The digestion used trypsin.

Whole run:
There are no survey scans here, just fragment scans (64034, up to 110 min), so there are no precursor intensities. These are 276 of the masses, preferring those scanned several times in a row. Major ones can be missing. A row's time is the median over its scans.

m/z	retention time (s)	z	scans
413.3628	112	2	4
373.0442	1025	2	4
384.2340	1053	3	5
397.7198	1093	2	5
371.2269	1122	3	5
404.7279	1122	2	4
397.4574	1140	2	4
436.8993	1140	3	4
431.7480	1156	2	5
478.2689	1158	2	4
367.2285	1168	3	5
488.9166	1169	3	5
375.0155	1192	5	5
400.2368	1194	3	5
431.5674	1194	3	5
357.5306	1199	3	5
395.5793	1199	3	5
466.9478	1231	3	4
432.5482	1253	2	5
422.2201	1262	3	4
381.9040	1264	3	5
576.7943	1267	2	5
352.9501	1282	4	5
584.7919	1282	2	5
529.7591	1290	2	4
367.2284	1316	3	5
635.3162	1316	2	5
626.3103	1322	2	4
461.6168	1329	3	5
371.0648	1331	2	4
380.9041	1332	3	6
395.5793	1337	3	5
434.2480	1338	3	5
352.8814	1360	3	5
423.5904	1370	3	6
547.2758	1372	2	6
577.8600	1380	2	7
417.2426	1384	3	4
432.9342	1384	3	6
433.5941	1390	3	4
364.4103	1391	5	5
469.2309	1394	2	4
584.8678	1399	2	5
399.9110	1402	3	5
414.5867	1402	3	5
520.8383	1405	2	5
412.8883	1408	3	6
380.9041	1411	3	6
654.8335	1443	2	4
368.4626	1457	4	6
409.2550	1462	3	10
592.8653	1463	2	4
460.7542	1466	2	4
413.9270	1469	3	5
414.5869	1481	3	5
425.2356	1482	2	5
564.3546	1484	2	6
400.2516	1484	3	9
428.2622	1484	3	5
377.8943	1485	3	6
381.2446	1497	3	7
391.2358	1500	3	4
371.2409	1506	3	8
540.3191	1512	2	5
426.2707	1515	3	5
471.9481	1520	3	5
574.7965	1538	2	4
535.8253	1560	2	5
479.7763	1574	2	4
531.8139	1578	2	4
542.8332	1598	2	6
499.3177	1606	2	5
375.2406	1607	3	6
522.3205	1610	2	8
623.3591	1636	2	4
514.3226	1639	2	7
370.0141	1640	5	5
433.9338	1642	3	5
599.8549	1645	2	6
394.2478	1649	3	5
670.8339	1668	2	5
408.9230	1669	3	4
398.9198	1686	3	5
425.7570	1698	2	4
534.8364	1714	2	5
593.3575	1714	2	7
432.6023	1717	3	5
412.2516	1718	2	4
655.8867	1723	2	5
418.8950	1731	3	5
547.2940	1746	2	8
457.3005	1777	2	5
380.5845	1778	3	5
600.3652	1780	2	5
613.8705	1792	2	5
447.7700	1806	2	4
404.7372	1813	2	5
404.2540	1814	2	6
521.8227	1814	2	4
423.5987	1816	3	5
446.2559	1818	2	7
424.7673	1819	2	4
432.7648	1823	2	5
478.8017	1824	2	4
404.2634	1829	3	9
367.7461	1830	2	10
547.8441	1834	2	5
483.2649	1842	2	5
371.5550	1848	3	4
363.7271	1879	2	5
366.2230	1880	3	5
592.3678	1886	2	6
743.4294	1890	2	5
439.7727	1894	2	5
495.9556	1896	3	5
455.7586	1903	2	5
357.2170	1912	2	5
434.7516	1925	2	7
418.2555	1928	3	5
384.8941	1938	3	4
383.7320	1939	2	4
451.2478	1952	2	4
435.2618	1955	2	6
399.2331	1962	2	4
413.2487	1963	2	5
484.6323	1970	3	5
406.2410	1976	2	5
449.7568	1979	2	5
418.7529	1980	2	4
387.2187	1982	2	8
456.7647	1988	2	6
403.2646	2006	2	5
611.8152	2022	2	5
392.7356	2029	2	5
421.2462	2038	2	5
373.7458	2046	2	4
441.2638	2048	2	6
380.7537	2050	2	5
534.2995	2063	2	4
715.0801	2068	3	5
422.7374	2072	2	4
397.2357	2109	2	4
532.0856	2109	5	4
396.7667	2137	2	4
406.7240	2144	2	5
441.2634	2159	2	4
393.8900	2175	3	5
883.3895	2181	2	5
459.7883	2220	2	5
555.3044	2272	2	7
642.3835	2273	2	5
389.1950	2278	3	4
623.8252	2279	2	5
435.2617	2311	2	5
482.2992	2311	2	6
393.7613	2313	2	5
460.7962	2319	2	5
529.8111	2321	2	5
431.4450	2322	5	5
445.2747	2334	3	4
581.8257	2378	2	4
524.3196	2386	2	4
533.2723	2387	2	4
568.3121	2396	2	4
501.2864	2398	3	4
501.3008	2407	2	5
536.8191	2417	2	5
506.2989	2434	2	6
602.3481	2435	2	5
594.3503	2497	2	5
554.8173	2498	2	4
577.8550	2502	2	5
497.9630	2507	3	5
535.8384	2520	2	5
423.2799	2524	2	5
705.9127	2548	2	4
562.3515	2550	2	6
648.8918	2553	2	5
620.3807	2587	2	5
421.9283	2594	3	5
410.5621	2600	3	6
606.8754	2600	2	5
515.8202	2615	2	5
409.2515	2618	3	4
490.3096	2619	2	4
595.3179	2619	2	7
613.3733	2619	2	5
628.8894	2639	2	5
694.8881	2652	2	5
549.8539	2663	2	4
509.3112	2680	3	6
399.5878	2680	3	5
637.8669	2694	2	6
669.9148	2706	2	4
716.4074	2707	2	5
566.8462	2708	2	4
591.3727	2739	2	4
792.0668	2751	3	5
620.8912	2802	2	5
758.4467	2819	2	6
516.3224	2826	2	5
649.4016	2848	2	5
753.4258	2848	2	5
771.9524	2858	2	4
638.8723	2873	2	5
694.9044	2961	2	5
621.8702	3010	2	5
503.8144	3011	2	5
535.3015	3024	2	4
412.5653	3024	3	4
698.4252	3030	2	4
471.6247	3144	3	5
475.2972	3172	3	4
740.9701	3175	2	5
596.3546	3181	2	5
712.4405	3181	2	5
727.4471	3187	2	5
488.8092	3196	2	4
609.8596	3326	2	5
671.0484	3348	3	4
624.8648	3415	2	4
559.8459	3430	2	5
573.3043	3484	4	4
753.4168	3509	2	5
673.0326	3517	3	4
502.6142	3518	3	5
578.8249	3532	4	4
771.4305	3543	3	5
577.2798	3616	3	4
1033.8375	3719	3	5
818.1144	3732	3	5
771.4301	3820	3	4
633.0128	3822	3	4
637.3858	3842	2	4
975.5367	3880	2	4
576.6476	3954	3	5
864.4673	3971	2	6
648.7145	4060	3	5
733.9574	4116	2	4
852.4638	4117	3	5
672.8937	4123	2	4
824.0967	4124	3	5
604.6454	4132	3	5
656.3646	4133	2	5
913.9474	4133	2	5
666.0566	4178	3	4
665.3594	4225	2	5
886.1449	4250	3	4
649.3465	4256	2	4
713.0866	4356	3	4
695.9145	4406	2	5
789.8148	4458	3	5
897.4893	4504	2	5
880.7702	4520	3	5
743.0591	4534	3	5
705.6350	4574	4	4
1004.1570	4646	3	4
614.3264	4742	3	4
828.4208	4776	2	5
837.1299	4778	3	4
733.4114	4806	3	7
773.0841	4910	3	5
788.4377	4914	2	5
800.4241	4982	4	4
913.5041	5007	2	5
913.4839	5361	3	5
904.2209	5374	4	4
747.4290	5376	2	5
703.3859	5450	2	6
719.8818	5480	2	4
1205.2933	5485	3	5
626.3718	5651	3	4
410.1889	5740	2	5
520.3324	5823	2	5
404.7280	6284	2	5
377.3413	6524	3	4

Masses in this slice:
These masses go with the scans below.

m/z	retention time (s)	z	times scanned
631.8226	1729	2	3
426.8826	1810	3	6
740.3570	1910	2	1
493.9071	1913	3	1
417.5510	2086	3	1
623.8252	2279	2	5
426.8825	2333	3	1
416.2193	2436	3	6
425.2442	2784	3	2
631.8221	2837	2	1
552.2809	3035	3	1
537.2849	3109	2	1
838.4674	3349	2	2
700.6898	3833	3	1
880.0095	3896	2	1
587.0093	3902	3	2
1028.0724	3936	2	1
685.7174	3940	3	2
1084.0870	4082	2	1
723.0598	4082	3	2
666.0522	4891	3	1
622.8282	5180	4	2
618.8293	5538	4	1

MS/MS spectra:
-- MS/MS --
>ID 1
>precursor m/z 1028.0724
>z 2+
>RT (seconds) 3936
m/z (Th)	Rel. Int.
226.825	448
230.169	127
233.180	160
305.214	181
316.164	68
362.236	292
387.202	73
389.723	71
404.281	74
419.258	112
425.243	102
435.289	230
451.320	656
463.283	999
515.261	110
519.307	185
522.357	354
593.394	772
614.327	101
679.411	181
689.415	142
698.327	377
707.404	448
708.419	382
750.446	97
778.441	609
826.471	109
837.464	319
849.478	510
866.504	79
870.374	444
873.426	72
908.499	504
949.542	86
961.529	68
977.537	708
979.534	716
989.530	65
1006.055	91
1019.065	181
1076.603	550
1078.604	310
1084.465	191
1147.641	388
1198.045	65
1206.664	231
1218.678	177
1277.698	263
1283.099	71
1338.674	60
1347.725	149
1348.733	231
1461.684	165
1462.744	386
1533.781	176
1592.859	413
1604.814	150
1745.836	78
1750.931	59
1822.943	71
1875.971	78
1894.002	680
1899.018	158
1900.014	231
Possible identities:
#1 [+304.2071]-GTPFAAQVAAEDAAK[+304.2071] (very strong)
Ions assigned:
ion	m/z
y1	451.320
y2	522.357
y3	593.394
y4	708.419
y5	837.464
y6	908.499
y7	979.534
y8	1078.604
y9	1206.664
y10	1277.698
y11	1348.733
y13	1592.859
b1	362.236
b2	463.283
b4	707.404
b5	778.441
b6	849.478
b7	977.537
b8	1076.603
b9	1147.641
b10	1218.678
b11	1347.725
b12	1462.744
b13	1533.781
b14	1604.814
y7-H2O	961.529
a2	435.289
a4	679.411
a5	750.446
a7	949.542
p-H2O²⁺	1019.065
internal PFA	316.164
internal PFAA	387.202
internal PFAAQ	515.261
internal PFAAQV	614.327
tag ion	305.214
Probable second peptide in the scan: [+304.2071]-VDGLHYFSDNK[+304.2071]DVDGDQTYMR, 3+, precursor 1028.51. Ions: b2 519.307, b4 689.415, y5 698.327, b5 826.471, y7 870.374, b6 989.530, y9 1084.465, y12 1745.836

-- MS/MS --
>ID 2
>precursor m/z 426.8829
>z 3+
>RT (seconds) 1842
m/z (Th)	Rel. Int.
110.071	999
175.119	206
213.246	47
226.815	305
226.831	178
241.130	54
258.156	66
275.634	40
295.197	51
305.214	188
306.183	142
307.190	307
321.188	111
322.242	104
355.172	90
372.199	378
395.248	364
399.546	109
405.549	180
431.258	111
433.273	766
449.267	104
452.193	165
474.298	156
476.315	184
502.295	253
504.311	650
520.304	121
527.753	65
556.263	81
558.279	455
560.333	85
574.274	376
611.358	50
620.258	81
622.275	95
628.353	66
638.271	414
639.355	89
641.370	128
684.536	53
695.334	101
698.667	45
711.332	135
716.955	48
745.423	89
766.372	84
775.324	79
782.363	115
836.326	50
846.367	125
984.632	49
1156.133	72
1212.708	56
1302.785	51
Possible identities:
#1 [+304.2071]-QAHWNM[+31.9898]R (strong)
Ions assigned:
ion	m/z
y1	175.119
y3	452.193
y4	638.271
y5	775.324
y6	846.367
b1	433.273
b2	504.311
b3	641.370
b3²⁺	321.188
y4-H2O	620.258
a2	476.315
imm(H)	110.071
tag ion	305.214

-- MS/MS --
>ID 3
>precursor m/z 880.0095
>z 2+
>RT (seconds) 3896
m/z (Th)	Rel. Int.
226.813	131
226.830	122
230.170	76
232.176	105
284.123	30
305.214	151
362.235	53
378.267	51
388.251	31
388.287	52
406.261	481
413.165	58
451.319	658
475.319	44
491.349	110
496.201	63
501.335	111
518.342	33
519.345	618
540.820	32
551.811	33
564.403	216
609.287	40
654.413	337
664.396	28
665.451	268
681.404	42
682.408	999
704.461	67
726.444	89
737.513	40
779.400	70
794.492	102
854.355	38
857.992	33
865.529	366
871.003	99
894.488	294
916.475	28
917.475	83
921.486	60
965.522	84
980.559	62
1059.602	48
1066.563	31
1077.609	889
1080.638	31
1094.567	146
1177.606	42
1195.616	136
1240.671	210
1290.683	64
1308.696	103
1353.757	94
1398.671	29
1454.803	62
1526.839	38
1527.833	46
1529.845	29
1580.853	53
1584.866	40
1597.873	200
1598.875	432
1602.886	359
Possible identities:
#1 [+304.2071]-TLYPDAETIK[+304.2071] (very strong)
Ions assigned:
ion	m/z
y1	451.319
y2	564.403
y3	665.451
y4	794.492
y5	865.529
y6	980.559
y7	1077.609
y8	1240.671
y9	1353.757
b1	406.261
b2	519.345
b3	682.408
b5	894.488
b6	965.522
b7	1094.567
b8	1195.616
b9	1308.696
y7-H2O	1059.602
b2-H2O	501.335
b3-H2O	664.396
b8-H2O	1177.606
b9-H2O	1290.683
a1	378.267
a2	491.349
a3	654.413
p-H2O²⁺	871.003
internal PDA	284.123
internal PDAE	413.165
tag ion	305.214

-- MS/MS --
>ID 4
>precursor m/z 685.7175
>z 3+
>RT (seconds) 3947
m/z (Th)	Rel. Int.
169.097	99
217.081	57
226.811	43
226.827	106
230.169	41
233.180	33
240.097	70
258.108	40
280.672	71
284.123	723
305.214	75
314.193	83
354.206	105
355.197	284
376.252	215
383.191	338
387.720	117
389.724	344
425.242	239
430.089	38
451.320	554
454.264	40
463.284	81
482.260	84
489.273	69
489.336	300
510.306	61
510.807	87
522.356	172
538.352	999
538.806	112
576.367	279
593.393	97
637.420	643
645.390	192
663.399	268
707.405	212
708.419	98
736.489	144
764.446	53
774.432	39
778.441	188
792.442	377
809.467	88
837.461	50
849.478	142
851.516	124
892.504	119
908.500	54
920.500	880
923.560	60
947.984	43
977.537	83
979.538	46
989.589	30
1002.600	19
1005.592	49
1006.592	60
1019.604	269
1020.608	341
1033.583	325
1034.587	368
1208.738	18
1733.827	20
The same neutral mass as scan 1, at another charge and at about the same time. The peaks in common include scan 1's b7, y1, y2, y3, y4, y5, y6 and y7.
Possible identities:
#1 [+304.2071]-GTPFAAQVAAEDAAK[+304.2071] (very strong)
Ions assigned:
ion	m/z
y1	451.320
y2	522.356
y3	593.393
y4	708.419
y5	837.461
y6	908.500
y7	979.538
b2	463.284
b4	707.405
b5	778.441
b6	849.478
b7	977.537
y3-NH3	576.367
tag ion	305.214

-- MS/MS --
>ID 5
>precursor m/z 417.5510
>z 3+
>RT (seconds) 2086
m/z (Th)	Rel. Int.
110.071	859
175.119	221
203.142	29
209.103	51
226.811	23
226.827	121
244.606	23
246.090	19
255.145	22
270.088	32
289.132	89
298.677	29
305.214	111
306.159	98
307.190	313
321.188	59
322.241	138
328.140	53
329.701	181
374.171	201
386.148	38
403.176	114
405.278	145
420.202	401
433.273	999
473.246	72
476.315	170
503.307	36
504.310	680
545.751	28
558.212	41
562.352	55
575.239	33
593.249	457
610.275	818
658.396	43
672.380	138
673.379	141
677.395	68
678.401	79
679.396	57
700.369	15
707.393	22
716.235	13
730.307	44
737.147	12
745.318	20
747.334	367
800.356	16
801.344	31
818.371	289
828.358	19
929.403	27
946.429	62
Against scan 2, this peptide measures about 28.00 Da lighter. Recurring here: scan 2's b1, b2, b3²⁺ and y1. Moved by the same mass: scan 2's y4 to 610.275, y5 to 747.334, y6 to 818.371.
Possible identities:
#1 [+304.2071]-QAHW[+3.9949]NMR (strong)
Ions assigned:
ion	m/z
y1	175.119
y2	306.159
y3	420.202
y4	610.275
y5	747.334
y5²⁺	374.171
y6	818.371
b1	433.273
b2	504.310
b3²⁺	321.188
b5²⁺	473.246
y2-NH3	289.132
y3-NH3	403.176
y4-NH3	593.249
y5-NH3	730.307
y6-NH3	801.344
a1	405.278
a2	476.315
internal AH	209.103
internal NM	246.090
internal HW[+3.9949]	328.140
imm(H)	110.071
tag ion	305.214

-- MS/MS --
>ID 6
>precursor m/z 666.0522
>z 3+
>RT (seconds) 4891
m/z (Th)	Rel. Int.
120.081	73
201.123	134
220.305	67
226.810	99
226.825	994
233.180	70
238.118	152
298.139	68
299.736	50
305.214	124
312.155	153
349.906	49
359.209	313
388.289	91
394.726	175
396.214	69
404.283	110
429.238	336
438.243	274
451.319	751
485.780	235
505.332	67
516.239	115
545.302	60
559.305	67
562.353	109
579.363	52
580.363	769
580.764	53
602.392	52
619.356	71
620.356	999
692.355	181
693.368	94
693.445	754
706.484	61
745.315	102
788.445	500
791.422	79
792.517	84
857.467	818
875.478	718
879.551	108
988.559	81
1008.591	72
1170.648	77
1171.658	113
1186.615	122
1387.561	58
Possible identities:
#1 [+304.2071]-VTDPASIESVLEK[+304.2071] (very strong)
Ions assigned:
ion	m/z
y1	451.319
y2	580.363
y3	693.445
y4	792.517
y5	879.551
y6	1008.591
b1	404.283
b2	505.332
b3	620.356
b5	788.445
b6	875.478
b7	988.559
y2-H2O	562.353
b6-H2O	857.467
b9-H2O	1186.615
internal SI	201.123
tag ion	305.214

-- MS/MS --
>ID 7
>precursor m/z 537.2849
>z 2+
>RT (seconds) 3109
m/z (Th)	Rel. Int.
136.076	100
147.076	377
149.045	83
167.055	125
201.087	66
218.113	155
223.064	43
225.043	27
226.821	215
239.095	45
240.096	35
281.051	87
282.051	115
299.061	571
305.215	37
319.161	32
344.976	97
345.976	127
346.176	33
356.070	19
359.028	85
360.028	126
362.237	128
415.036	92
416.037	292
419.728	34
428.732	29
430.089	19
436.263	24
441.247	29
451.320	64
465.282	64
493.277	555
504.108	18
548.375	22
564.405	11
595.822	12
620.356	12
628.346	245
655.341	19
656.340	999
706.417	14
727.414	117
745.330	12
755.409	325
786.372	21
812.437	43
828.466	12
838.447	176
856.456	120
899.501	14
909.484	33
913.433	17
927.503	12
Possible identities:
#1 [+304.2071]-GMYVTAQ (very strong)
Ions assigned:
ion	m/z
y1	147.076
y2	218.113
y3	319.161
b1	362.237
b2	493.277
b3	656.340
b4	755.409
b5	856.456
y2-NH3	201.087
b5-H2O	838.447
b6-H2O	909.484
a2	465.282
a3	628.346
a4	727.414
a5	828.466
imm(Y)	136.076
tag ion	305.215

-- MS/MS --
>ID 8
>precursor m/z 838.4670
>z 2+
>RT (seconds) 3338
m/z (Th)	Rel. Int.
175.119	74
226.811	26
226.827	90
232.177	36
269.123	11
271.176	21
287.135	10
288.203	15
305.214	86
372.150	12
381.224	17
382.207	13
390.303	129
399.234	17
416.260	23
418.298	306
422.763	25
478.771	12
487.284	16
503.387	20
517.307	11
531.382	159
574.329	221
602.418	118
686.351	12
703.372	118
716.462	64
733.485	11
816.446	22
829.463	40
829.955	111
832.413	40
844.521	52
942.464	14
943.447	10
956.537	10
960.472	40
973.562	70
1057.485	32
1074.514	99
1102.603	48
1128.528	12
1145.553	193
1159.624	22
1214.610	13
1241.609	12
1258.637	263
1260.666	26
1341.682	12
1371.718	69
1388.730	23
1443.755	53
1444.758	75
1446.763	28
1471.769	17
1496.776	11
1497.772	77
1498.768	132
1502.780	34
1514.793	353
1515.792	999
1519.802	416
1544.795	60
Possible identities:
#1 [+304.2071]-LLANQEEGTQIR (very strong)
Ions assigned:
ion	m/z
y1	175.119
y2	288.203
y3	416.260
y4	517.307
y5	574.329
y6	703.372
y7	832.413
y8	960.472
y9	1074.514
y10	1145.553
y11	1258.637
b1	418.298
b2	531.382
b3	602.418
b4	716.462
b5	844.521
b6	973.562
b7	1102.603
b8	1159.624
b9	1260.666
b10	1388.730
y2-NH3	271.176
y3-NH3	399.234
y6-NH3	686.351
y8-H2O	942.464
y8-NH3	943.447
y9-NH3	1057.485
y10-NH3	1128.528
y11-NH3	1241.609
b6-NH3	956.537
a1	390.303
a2	503.387
p-H2O²⁺	829.463
p-NH3²⁺	829.955
internal GTQ-H2O	269.123
internal GTQ	287.135
internal NQE	372.150
tag ion	305.214

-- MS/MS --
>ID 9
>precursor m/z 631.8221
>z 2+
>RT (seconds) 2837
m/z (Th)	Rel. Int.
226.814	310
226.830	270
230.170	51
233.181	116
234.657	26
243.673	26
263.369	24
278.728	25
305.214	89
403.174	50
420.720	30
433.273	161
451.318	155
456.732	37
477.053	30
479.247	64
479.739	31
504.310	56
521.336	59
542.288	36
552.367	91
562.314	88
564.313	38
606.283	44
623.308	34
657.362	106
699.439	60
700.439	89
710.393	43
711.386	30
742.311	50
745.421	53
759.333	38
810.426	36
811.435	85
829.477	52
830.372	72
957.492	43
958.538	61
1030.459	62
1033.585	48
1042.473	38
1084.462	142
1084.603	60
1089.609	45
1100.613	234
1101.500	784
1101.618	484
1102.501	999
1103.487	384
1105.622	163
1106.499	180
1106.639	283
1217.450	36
Possible identities:
#1 [+304.2071]-QAH[+15.9949]WNMR (weak)
Ions assigned:
ion	m/z
y4	606.283
y5	759.333
y6	830.372
b1	433.273
b2	504.310
b3	657.362
b5	957.492
b5²⁺	479.247
y3-NH3	403.174
y5-NH3	742.311
p-NH3²⁺	623.308
tag ion	305.214

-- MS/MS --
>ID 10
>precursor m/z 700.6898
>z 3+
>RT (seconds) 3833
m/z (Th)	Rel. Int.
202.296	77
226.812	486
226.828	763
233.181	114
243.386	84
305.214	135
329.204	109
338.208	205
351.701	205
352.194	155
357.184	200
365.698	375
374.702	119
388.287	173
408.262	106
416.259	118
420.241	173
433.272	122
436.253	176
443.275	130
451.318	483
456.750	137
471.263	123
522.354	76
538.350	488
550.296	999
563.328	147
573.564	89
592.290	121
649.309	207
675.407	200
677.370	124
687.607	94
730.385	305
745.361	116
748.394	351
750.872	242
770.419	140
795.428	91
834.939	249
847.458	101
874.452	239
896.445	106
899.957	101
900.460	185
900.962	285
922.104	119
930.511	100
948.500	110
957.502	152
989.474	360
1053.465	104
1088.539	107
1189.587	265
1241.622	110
Possible identities:
#1 [+304.2071]-MNPTVTVDNM[+15.9949]NFIQR (very strong)
Ions assigned:
ion	m/z
y3	416.259
y4	563.328
y5	677.370
y8	1053.465
b1	436.253
b2	550.296
b4	748.394
b5	847.458
b6	948.500
y7-CH4SO	874.452
y8-CH4SO	989.474
y9-CH4SO	1088.539
y10-CH4SO	1189.587
b4-H2O	730.385
a1	408.262
tag ion	305.214

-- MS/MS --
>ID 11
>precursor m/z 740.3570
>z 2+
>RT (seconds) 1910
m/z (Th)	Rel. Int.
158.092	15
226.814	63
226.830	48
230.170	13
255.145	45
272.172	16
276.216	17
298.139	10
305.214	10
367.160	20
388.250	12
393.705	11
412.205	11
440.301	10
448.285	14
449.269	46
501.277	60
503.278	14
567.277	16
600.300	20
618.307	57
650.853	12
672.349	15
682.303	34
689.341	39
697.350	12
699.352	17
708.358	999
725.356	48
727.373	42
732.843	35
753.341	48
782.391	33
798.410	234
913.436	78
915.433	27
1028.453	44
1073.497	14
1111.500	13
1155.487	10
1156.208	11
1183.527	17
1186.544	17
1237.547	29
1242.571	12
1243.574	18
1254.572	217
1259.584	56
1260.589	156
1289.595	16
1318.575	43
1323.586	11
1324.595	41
Possible identities:
#1 [+304.2071]-M[+15.9949]DDAPEASAPR (very strong)
Ions assigned:
ion	m/z
y2	272.172
y5	501.277
y7	727.373
y8	798.410
y9	913.436
b2	567.277
b3	682.303
b4	753.341
y1-NH3	158.092
y2-NH3	255.145
b2-CH4SO	503.278
b3-CH4SO	618.307
b4-CH4SO	689.341
b6-CH4SO	915.433
p-CH4SO²⁺	708.358
internal APE	298.139
tag ion	305.214

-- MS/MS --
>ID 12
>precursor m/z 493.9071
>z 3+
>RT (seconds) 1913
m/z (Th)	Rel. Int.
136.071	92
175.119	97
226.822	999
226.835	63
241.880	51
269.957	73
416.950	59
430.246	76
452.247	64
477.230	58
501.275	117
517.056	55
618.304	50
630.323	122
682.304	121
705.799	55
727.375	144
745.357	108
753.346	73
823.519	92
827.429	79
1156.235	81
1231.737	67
Same neutral mass as scan 11, in a different charge state and at about the same time. Recurring here: scan 11's b3, b4, y5 and y7.
Possible identities:
#1 [+304.2071]-M[+15.9949]DDAPEASAPR (very strong)
Ions assigned:
ion	m/z
y1	175.119
y4	430.246
y5	501.275
y6	630.323
y7	727.375
b1	452.247
b3	682.304
b4	753.346
b3-CH4SO	618.304

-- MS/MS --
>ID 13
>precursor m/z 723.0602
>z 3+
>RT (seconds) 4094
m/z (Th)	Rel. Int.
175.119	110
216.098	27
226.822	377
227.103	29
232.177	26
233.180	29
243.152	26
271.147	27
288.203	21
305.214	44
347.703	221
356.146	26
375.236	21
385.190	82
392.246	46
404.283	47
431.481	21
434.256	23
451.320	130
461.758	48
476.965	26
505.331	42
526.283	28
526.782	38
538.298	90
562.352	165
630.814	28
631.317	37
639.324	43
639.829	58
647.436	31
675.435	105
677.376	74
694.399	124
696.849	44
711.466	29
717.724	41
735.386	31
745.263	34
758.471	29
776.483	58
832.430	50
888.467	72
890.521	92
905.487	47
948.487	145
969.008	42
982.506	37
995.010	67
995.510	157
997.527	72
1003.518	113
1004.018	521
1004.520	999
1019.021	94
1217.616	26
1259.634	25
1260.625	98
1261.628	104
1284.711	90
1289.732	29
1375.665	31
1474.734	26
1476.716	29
Possible identities:
#1 [+304.2071]-SLGITNPEEIDRYSLR (very strong)
Ions assigned:
ion	m/z
y1	175.119
y2	288.203
y3	375.236
y4	538.298
y5	694.399
y5²⁺	347.703
y7²⁺	461.758
y8²⁺	526.283
y10²⁺	639.324
y15²⁺	888.467
b1	392.246
b2	505.331
b3	562.352
b4	675.435
b5	776.483
b6	890.521
y5-NH3	677.376
y7-NH3	905.487
y10-H2O	1259.634
y10-NH3	1260.625
y10-NH3²⁺	630.814
y12-H2O	1474.734
b5-H2O	758.471
a4	647.436
internal PEE	356.146
tag ion	305.214
y10-NH3²⁺ 13C	631.317
y10²⁺ 13C	639.829
y10-NH3 13C	1261.628

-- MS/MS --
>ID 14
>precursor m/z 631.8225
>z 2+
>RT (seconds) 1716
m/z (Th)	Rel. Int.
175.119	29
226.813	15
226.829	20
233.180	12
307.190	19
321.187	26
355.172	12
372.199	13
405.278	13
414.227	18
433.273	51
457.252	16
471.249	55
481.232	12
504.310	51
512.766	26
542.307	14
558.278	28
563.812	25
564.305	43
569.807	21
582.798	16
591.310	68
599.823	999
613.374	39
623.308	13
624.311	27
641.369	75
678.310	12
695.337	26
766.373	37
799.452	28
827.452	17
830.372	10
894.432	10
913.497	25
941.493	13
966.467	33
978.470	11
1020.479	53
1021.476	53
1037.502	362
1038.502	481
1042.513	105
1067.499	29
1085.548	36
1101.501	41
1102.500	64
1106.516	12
Against scan 5, this peptide measures about 12.00 Da heavier. The peaks in common include that scan's b1, b2 and y1. Shifted by that mass: scan 5's y6 to 830.372.
Possible identities:
#1 [+304.2071]-QAHWNM[+15.9949]R (strong)
Ions assigned:
ion	m/z
y1	175.119
y6	830.372
b1	433.273
b2	504.310
b3	641.369
b4	827.452
b4²⁺	414.227
b5	941.493
b5²⁺	471.249
y3-CH4SO	372.199
y4-CH4SO	558.278
y5-CH4SO	695.337
y6-CH4SO	766.373
a1	405.278
a3	613.374
a4	799.452
a5	913.497
p-CH4SO²⁺	599.823
p-NH3²⁺	623.308

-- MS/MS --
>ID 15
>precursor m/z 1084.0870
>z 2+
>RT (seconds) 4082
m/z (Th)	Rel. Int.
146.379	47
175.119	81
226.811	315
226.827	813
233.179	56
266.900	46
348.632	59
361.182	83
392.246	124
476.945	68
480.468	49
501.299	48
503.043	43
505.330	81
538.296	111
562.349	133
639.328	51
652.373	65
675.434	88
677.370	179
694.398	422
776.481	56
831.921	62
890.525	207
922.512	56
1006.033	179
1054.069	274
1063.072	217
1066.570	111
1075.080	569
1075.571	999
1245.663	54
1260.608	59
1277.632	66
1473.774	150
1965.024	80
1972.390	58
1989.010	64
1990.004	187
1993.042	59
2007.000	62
The same neutral mass as scan 13, in a different charge state and at about the same time. The peaks in common include that scan's b3, b4, b5, b6, y1, y4, y5 and y10²⁺.
Possible identities:
#1 [+304.2071]-SLGITNPEEIDRYSLR (very strong)
Ions assigned:
ion	m/z
y1	175.119
y4	538.296
y5	694.398
y7	922.512
y10²⁺	639.328
y14²⁺	831.921
b1	392.246
b2	505.330
b3	562.349
b4	675.434
b5	776.481
b6	890.525
b9	1245.663
b11	1473.774
b15	1993.042
y5-NH3	677.370
p-H2O²⁺	1075.080
p-NH3²⁺	1075.571

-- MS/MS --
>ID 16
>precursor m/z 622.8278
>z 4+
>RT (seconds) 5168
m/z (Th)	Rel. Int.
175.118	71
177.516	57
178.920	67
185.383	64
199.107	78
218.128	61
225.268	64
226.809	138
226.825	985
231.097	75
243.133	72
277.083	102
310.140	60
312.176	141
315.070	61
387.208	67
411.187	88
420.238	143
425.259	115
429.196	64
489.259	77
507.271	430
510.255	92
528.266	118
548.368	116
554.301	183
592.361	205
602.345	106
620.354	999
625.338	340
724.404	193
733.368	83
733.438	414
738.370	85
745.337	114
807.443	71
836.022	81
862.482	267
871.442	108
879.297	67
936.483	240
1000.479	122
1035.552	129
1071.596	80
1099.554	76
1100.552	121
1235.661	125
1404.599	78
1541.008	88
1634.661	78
Possible identities:
#1 [+304.2071]-DSLLEPTETVVEM[+15.9949]VAELHR (very strong)
Ions assigned:
ion	m/z
y1	175.118
y2	312.176
y3	425.259
y4	554.301
y5	625.338
y6	724.404
y7	871.442
y8	1000.479
y9	1099.554
b1	420.238
b2	507.271
b3	620.354
b4	733.438
b5	862.482
y7-CH4SO	807.443
y8-CH4SO	936.483
y9-CH4SO	1035.552
y11-CH4SO	1235.661
b2-H2O	489.259
b3-H2O	602.345
a3	592.361
internal PT	199.107
internal TE	231.097
internal LE	243.133
internal EM[+15.9949]	277.083
internal PTET	429.196
internal PTETV	528.266

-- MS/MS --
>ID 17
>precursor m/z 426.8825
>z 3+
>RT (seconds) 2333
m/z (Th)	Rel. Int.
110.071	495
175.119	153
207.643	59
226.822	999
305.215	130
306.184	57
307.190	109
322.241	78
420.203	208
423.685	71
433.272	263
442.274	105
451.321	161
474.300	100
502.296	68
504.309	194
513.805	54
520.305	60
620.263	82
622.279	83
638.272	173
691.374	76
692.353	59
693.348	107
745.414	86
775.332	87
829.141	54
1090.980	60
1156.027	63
The same precursor as scan 2, but 8 min later. A modification may sit on another residue here, which would move the fragments between the two sites. Shared peaks include scan 2's b1, b2, y1, y4 and y5.
Possible identities:
#1 [+304.2071]-QAHW[+31.9898]NMR (strong)
Ions assigned:
ion	m/z
y1	175.119
y3	420.203
y4	638.272
y5	775.332
y6²⁺	423.685
b1	433.272
b2	504.309
y4-H2O	620.263
imm(H)	110.071
tag ion	305.215

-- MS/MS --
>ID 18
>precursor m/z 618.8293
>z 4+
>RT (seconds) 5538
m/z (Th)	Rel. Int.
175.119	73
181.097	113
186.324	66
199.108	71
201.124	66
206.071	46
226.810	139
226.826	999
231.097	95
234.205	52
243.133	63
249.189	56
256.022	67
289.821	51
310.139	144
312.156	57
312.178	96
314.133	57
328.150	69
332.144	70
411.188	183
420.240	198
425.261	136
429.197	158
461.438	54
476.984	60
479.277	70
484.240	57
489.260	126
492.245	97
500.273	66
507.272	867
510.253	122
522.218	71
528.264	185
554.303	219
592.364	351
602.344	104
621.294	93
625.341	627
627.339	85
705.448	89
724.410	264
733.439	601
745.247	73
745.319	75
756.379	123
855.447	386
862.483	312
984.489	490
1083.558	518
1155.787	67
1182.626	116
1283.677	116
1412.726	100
Against scan 16, this peptide measures about 15.99 Da lighter. The peaks in common include scan 16's b4, b5, y1, y2, y3, y4, y5 and y6. Shifted by that mass: scan 16's y7 to 855.447, y8 to 984.489, y9 to 1083.558.
Possible identities:
#1 [+304.2071]-DSLLEPTETVVEMVAELHR (very strong)
Ions assigned:
ion	m/z
y1	175.119
y2	312.178
y3	425.261
y4	554.303
y5	625.341
y6	724.410
y7	855.447
y8	984.489
y9	1083.558
y10	1182.626
y11	1283.677
y12	1412.726
b1	420.240
b2	507.272
b4	733.439
b5	862.483
y8-NH3²⁺	484.240
b2-H2O	489.260
b3-H2O	602.344
a2	479.277
a3	592.364
a4	705.448
internal PT-H2O	181.097
internal PT	199.108
internal SL	201.124
internal TE	231.097
internal LE	243.133
internal EPT-H2O	310.139
internal TET-H2O	314.133
internal EPT	328.150
internal TET	332.144
internal PTET	429.197
internal PTETV	528.264

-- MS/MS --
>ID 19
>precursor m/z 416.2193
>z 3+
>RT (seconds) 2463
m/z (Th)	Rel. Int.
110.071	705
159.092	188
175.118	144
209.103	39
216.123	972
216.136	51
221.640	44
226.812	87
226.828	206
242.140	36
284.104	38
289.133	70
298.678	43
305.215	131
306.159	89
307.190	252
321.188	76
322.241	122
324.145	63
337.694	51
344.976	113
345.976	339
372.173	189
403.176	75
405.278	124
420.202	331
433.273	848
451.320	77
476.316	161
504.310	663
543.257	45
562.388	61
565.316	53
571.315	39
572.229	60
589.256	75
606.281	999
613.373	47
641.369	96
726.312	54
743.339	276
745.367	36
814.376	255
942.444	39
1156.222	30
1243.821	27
Compared with scan 5, the neutral mass is about 4.00 Da lighter. The peaks in common include that scan's b1, b2, b3²⁺, y1, y2 and y3. Moved by the same mass, divided by the ion's charge: that scan's y4 to 606.281, y5 to 743.339, y5²⁺ to 372.173, y6 to 814.376.
Possible identities:
#1 [+304.2071]-QAHWNMR (very strong)
Ions assigned:
ion	m/z
y1	175.118
y2	306.159
y3	420.202
y4	606.281
y5	743.339
y5²⁺	372.173
y6	814.376
b1	433.273
b2	504.310
b3	641.369
b3²⁺	321.188
y2-NH3	289.133
y3-NH3	403.176
y4-NH3	589.256
y5-NH3	726.312
a1	405.278
a2	476.316
a3	613.373
internal AH	209.103
internal HW	324.145
imm(H)	110.071
imm(W)	159.092
tag ion	305.215

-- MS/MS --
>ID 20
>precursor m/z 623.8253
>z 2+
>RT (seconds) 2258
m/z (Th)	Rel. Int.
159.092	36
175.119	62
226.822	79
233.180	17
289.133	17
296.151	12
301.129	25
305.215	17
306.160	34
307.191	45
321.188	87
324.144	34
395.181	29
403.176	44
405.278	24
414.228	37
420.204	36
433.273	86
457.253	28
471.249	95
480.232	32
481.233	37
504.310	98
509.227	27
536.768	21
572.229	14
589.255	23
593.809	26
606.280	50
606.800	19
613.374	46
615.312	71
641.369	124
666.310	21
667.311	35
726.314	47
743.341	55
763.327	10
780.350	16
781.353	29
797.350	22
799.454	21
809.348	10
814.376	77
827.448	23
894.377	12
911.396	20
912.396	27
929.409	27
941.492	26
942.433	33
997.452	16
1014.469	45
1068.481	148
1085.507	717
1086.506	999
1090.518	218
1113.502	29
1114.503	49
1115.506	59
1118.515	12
Same neutral mass as scan 19, in a different charge state, but 3 min earlier. Shared peaks include scan 19's b2, b3, y1, y2, y3, y4, y5 and y6.
Possible identities:
#1 [+304.2071]-QAHWNMR (very strong)
Ions assigned:
ion	m/z
y1	175.119
y2	306.160
y3	420.204
y4	606.280
y5	743.341
y6	814.376
b1	433.273
b2	504.310
b3	641.369
b4	827.448
b4²⁺	414.228
b5	941.492
b5²⁺	471.249
b6²⁺	536.768
y2-NH3	289.133
y3-NH3	403.176
y4-NH3	589.255
y5-NH3	726.314
y6-NH3	797.350
a1	405.278
a3	613.374
a4	799.454
p-NH3²⁺	615.312
internal AHW	395.181
internal AHWN	509.227
imm(W)	159.092
tag ion	305.215

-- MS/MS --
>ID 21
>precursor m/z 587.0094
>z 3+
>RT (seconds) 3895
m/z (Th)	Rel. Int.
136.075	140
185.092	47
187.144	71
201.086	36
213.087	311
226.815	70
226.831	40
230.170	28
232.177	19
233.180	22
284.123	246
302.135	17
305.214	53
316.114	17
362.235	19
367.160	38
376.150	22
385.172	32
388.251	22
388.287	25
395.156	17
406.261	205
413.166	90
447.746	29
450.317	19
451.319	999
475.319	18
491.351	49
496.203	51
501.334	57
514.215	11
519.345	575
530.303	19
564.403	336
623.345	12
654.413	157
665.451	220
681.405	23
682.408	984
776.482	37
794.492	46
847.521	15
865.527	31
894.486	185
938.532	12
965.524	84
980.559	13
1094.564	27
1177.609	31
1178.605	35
The same neutral mass as scan 3, in a different charge state and at about the same time. Recurring here: that scan's b6, b7, y1, y2, y3, y4, y5 and y6.
Possible identities:
#1 [+304.2071]-TLYPDAETIK[+304.2071] (very strong)
Ions assigned:
ion	m/z
y1	451.319
y2	564.403
y3	665.451
y4	794.492
y5	865.527
y6	980.559
b1	406.261
b2	519.345
b3	682.408
b5	894.486
b6	965.524
b7	1094.564
y4-H2O	776.482
y5-H2O	847.521
y7-H2O²⁺	530.303
b2-H2O	501.334
b8-H2O	1177.609
a2	491.351
a3	654.413
internal PD-CO	185.092
internal AE	201.086
internal PD	213.087
internal PDA	284.123
internal AET	302.135
internal DAE	316.114
internal YPD	376.150
internal PDAE	413.166
internal PDAET	514.215
imm(Y)	136.075
tag ion	305.214
b8-H2O 13C	1178.605

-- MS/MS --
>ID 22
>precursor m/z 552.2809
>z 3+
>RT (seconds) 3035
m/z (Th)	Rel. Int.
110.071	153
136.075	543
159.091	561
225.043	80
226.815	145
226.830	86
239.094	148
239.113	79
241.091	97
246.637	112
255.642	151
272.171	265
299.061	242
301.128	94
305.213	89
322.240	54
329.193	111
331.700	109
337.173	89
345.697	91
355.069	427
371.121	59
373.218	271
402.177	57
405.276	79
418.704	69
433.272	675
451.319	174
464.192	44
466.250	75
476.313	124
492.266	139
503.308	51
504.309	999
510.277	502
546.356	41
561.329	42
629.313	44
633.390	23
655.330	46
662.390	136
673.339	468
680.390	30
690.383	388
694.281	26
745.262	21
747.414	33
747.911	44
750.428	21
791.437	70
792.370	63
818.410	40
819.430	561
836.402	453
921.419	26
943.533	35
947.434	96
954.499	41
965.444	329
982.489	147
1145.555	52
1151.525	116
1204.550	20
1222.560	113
Possible identities:
#1 [+304.2071]-QAWEYYHTPR (very strong)
Ions assigned:
ion	m/z
y2	272.171
y3	373.218
y4	510.277
y4²⁺	255.642
y5	673.339
y5²⁺	337.173
y6	836.402
y6²⁺	418.704
y7	965.444
y8	1151.525
y9	1222.560
b1	433.272
b2	504.309
b3	690.383
b4	819.430
b5	982.489
b6	1145.555
y4-H2O	492.266
y4-H2O²⁺	246.637
y5-H2O	655.330
y7-H2O	947.434
y9-H2O	1204.550
a1	405.276
a2	476.313
a3	662.390
a4	791.437
a5	954.499
internal HT	239.113
internal YH	301.128
internal YHT	402.177
internal YYH	464.192
imm(H)	110.071
imm(Y)	136.075
imm(W)	159.091
tag ion	305.213

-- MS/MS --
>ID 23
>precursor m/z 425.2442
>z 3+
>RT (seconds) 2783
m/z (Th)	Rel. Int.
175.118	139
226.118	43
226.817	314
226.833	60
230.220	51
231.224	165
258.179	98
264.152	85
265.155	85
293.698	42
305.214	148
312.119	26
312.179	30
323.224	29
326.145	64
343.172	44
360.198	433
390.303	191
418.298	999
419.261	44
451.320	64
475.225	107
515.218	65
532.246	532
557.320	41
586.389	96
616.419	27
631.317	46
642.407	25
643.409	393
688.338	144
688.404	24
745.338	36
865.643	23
Possible identities:
#1 [+304.2071]-IPAGVGN[+0.9840]GQR (very strong)
Ions assigned:
ion	m/z
y1	175.118
y3	360.198
y4	475.225
y5	532.246
y6	631.317
y7	688.338
b1	418.298
b3	586.389
b4	643.409
y3-NH3	343.172
y5-NH3	515.218
a1	390.303
internal PAG	226.118
tag ion	305.214

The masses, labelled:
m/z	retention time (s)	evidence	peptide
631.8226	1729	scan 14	[+304.2071]-QAHWNM[+15.9949]R
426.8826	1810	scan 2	[+304.2071]-QAHWNM[+31.9898]R
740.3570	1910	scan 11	[+304.2071]-M[+15.9949]DDAPEASAPR
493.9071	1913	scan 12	[+304.2071]-M[+15.9949]DDAPEASAPR
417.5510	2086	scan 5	[+304.2071]-QAHW[+3.9949]NMR
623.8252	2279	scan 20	[+304.2071]-QAHWNMR
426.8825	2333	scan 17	[+304.2071]-QAHW[+31.9898]NMR
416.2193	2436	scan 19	[+304.2071]-QAHWNMR
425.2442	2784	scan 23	[+304.2071]-IPAGVGN[+0.9840]GQR
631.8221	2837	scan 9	[+304.2071]-QAH[+15.9949]WNMR (only a guess)
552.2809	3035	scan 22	[+304.2071]-QAWEYYHTPR
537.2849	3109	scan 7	[+304.2071]-GMYVTAQ
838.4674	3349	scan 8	[+304.2071]-LLANQEEGTQIR
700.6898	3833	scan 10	[+304.2071]-MNPTVTVDNM[+15.9949]NFIQR
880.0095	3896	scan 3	[+304.2071]-TLYPDAETIK[+304.2071]
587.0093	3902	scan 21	[+304.2071]-TLYPDAETIK[+304.2071]
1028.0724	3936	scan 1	[+304.2071]-GTPFAAQVAAEDAAK[+304.2071]
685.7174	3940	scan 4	[+304.2071]-GTPFAAQVAAEDAAK[+304.2071]
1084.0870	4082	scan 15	[+304.2071]-SLGITNPEEIDRYSLR
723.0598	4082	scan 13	[+304.2071]-SLGITNPEEIDRYSLR
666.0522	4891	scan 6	[+304.2071]-VTDPASIESVLEK[+304.2071]
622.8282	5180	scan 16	[+304.2071]-DSLLEPTETVVEM[+15.9949]VAELHR
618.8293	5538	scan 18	[+304.2071]-DSLLEPTETVVEMVAELHR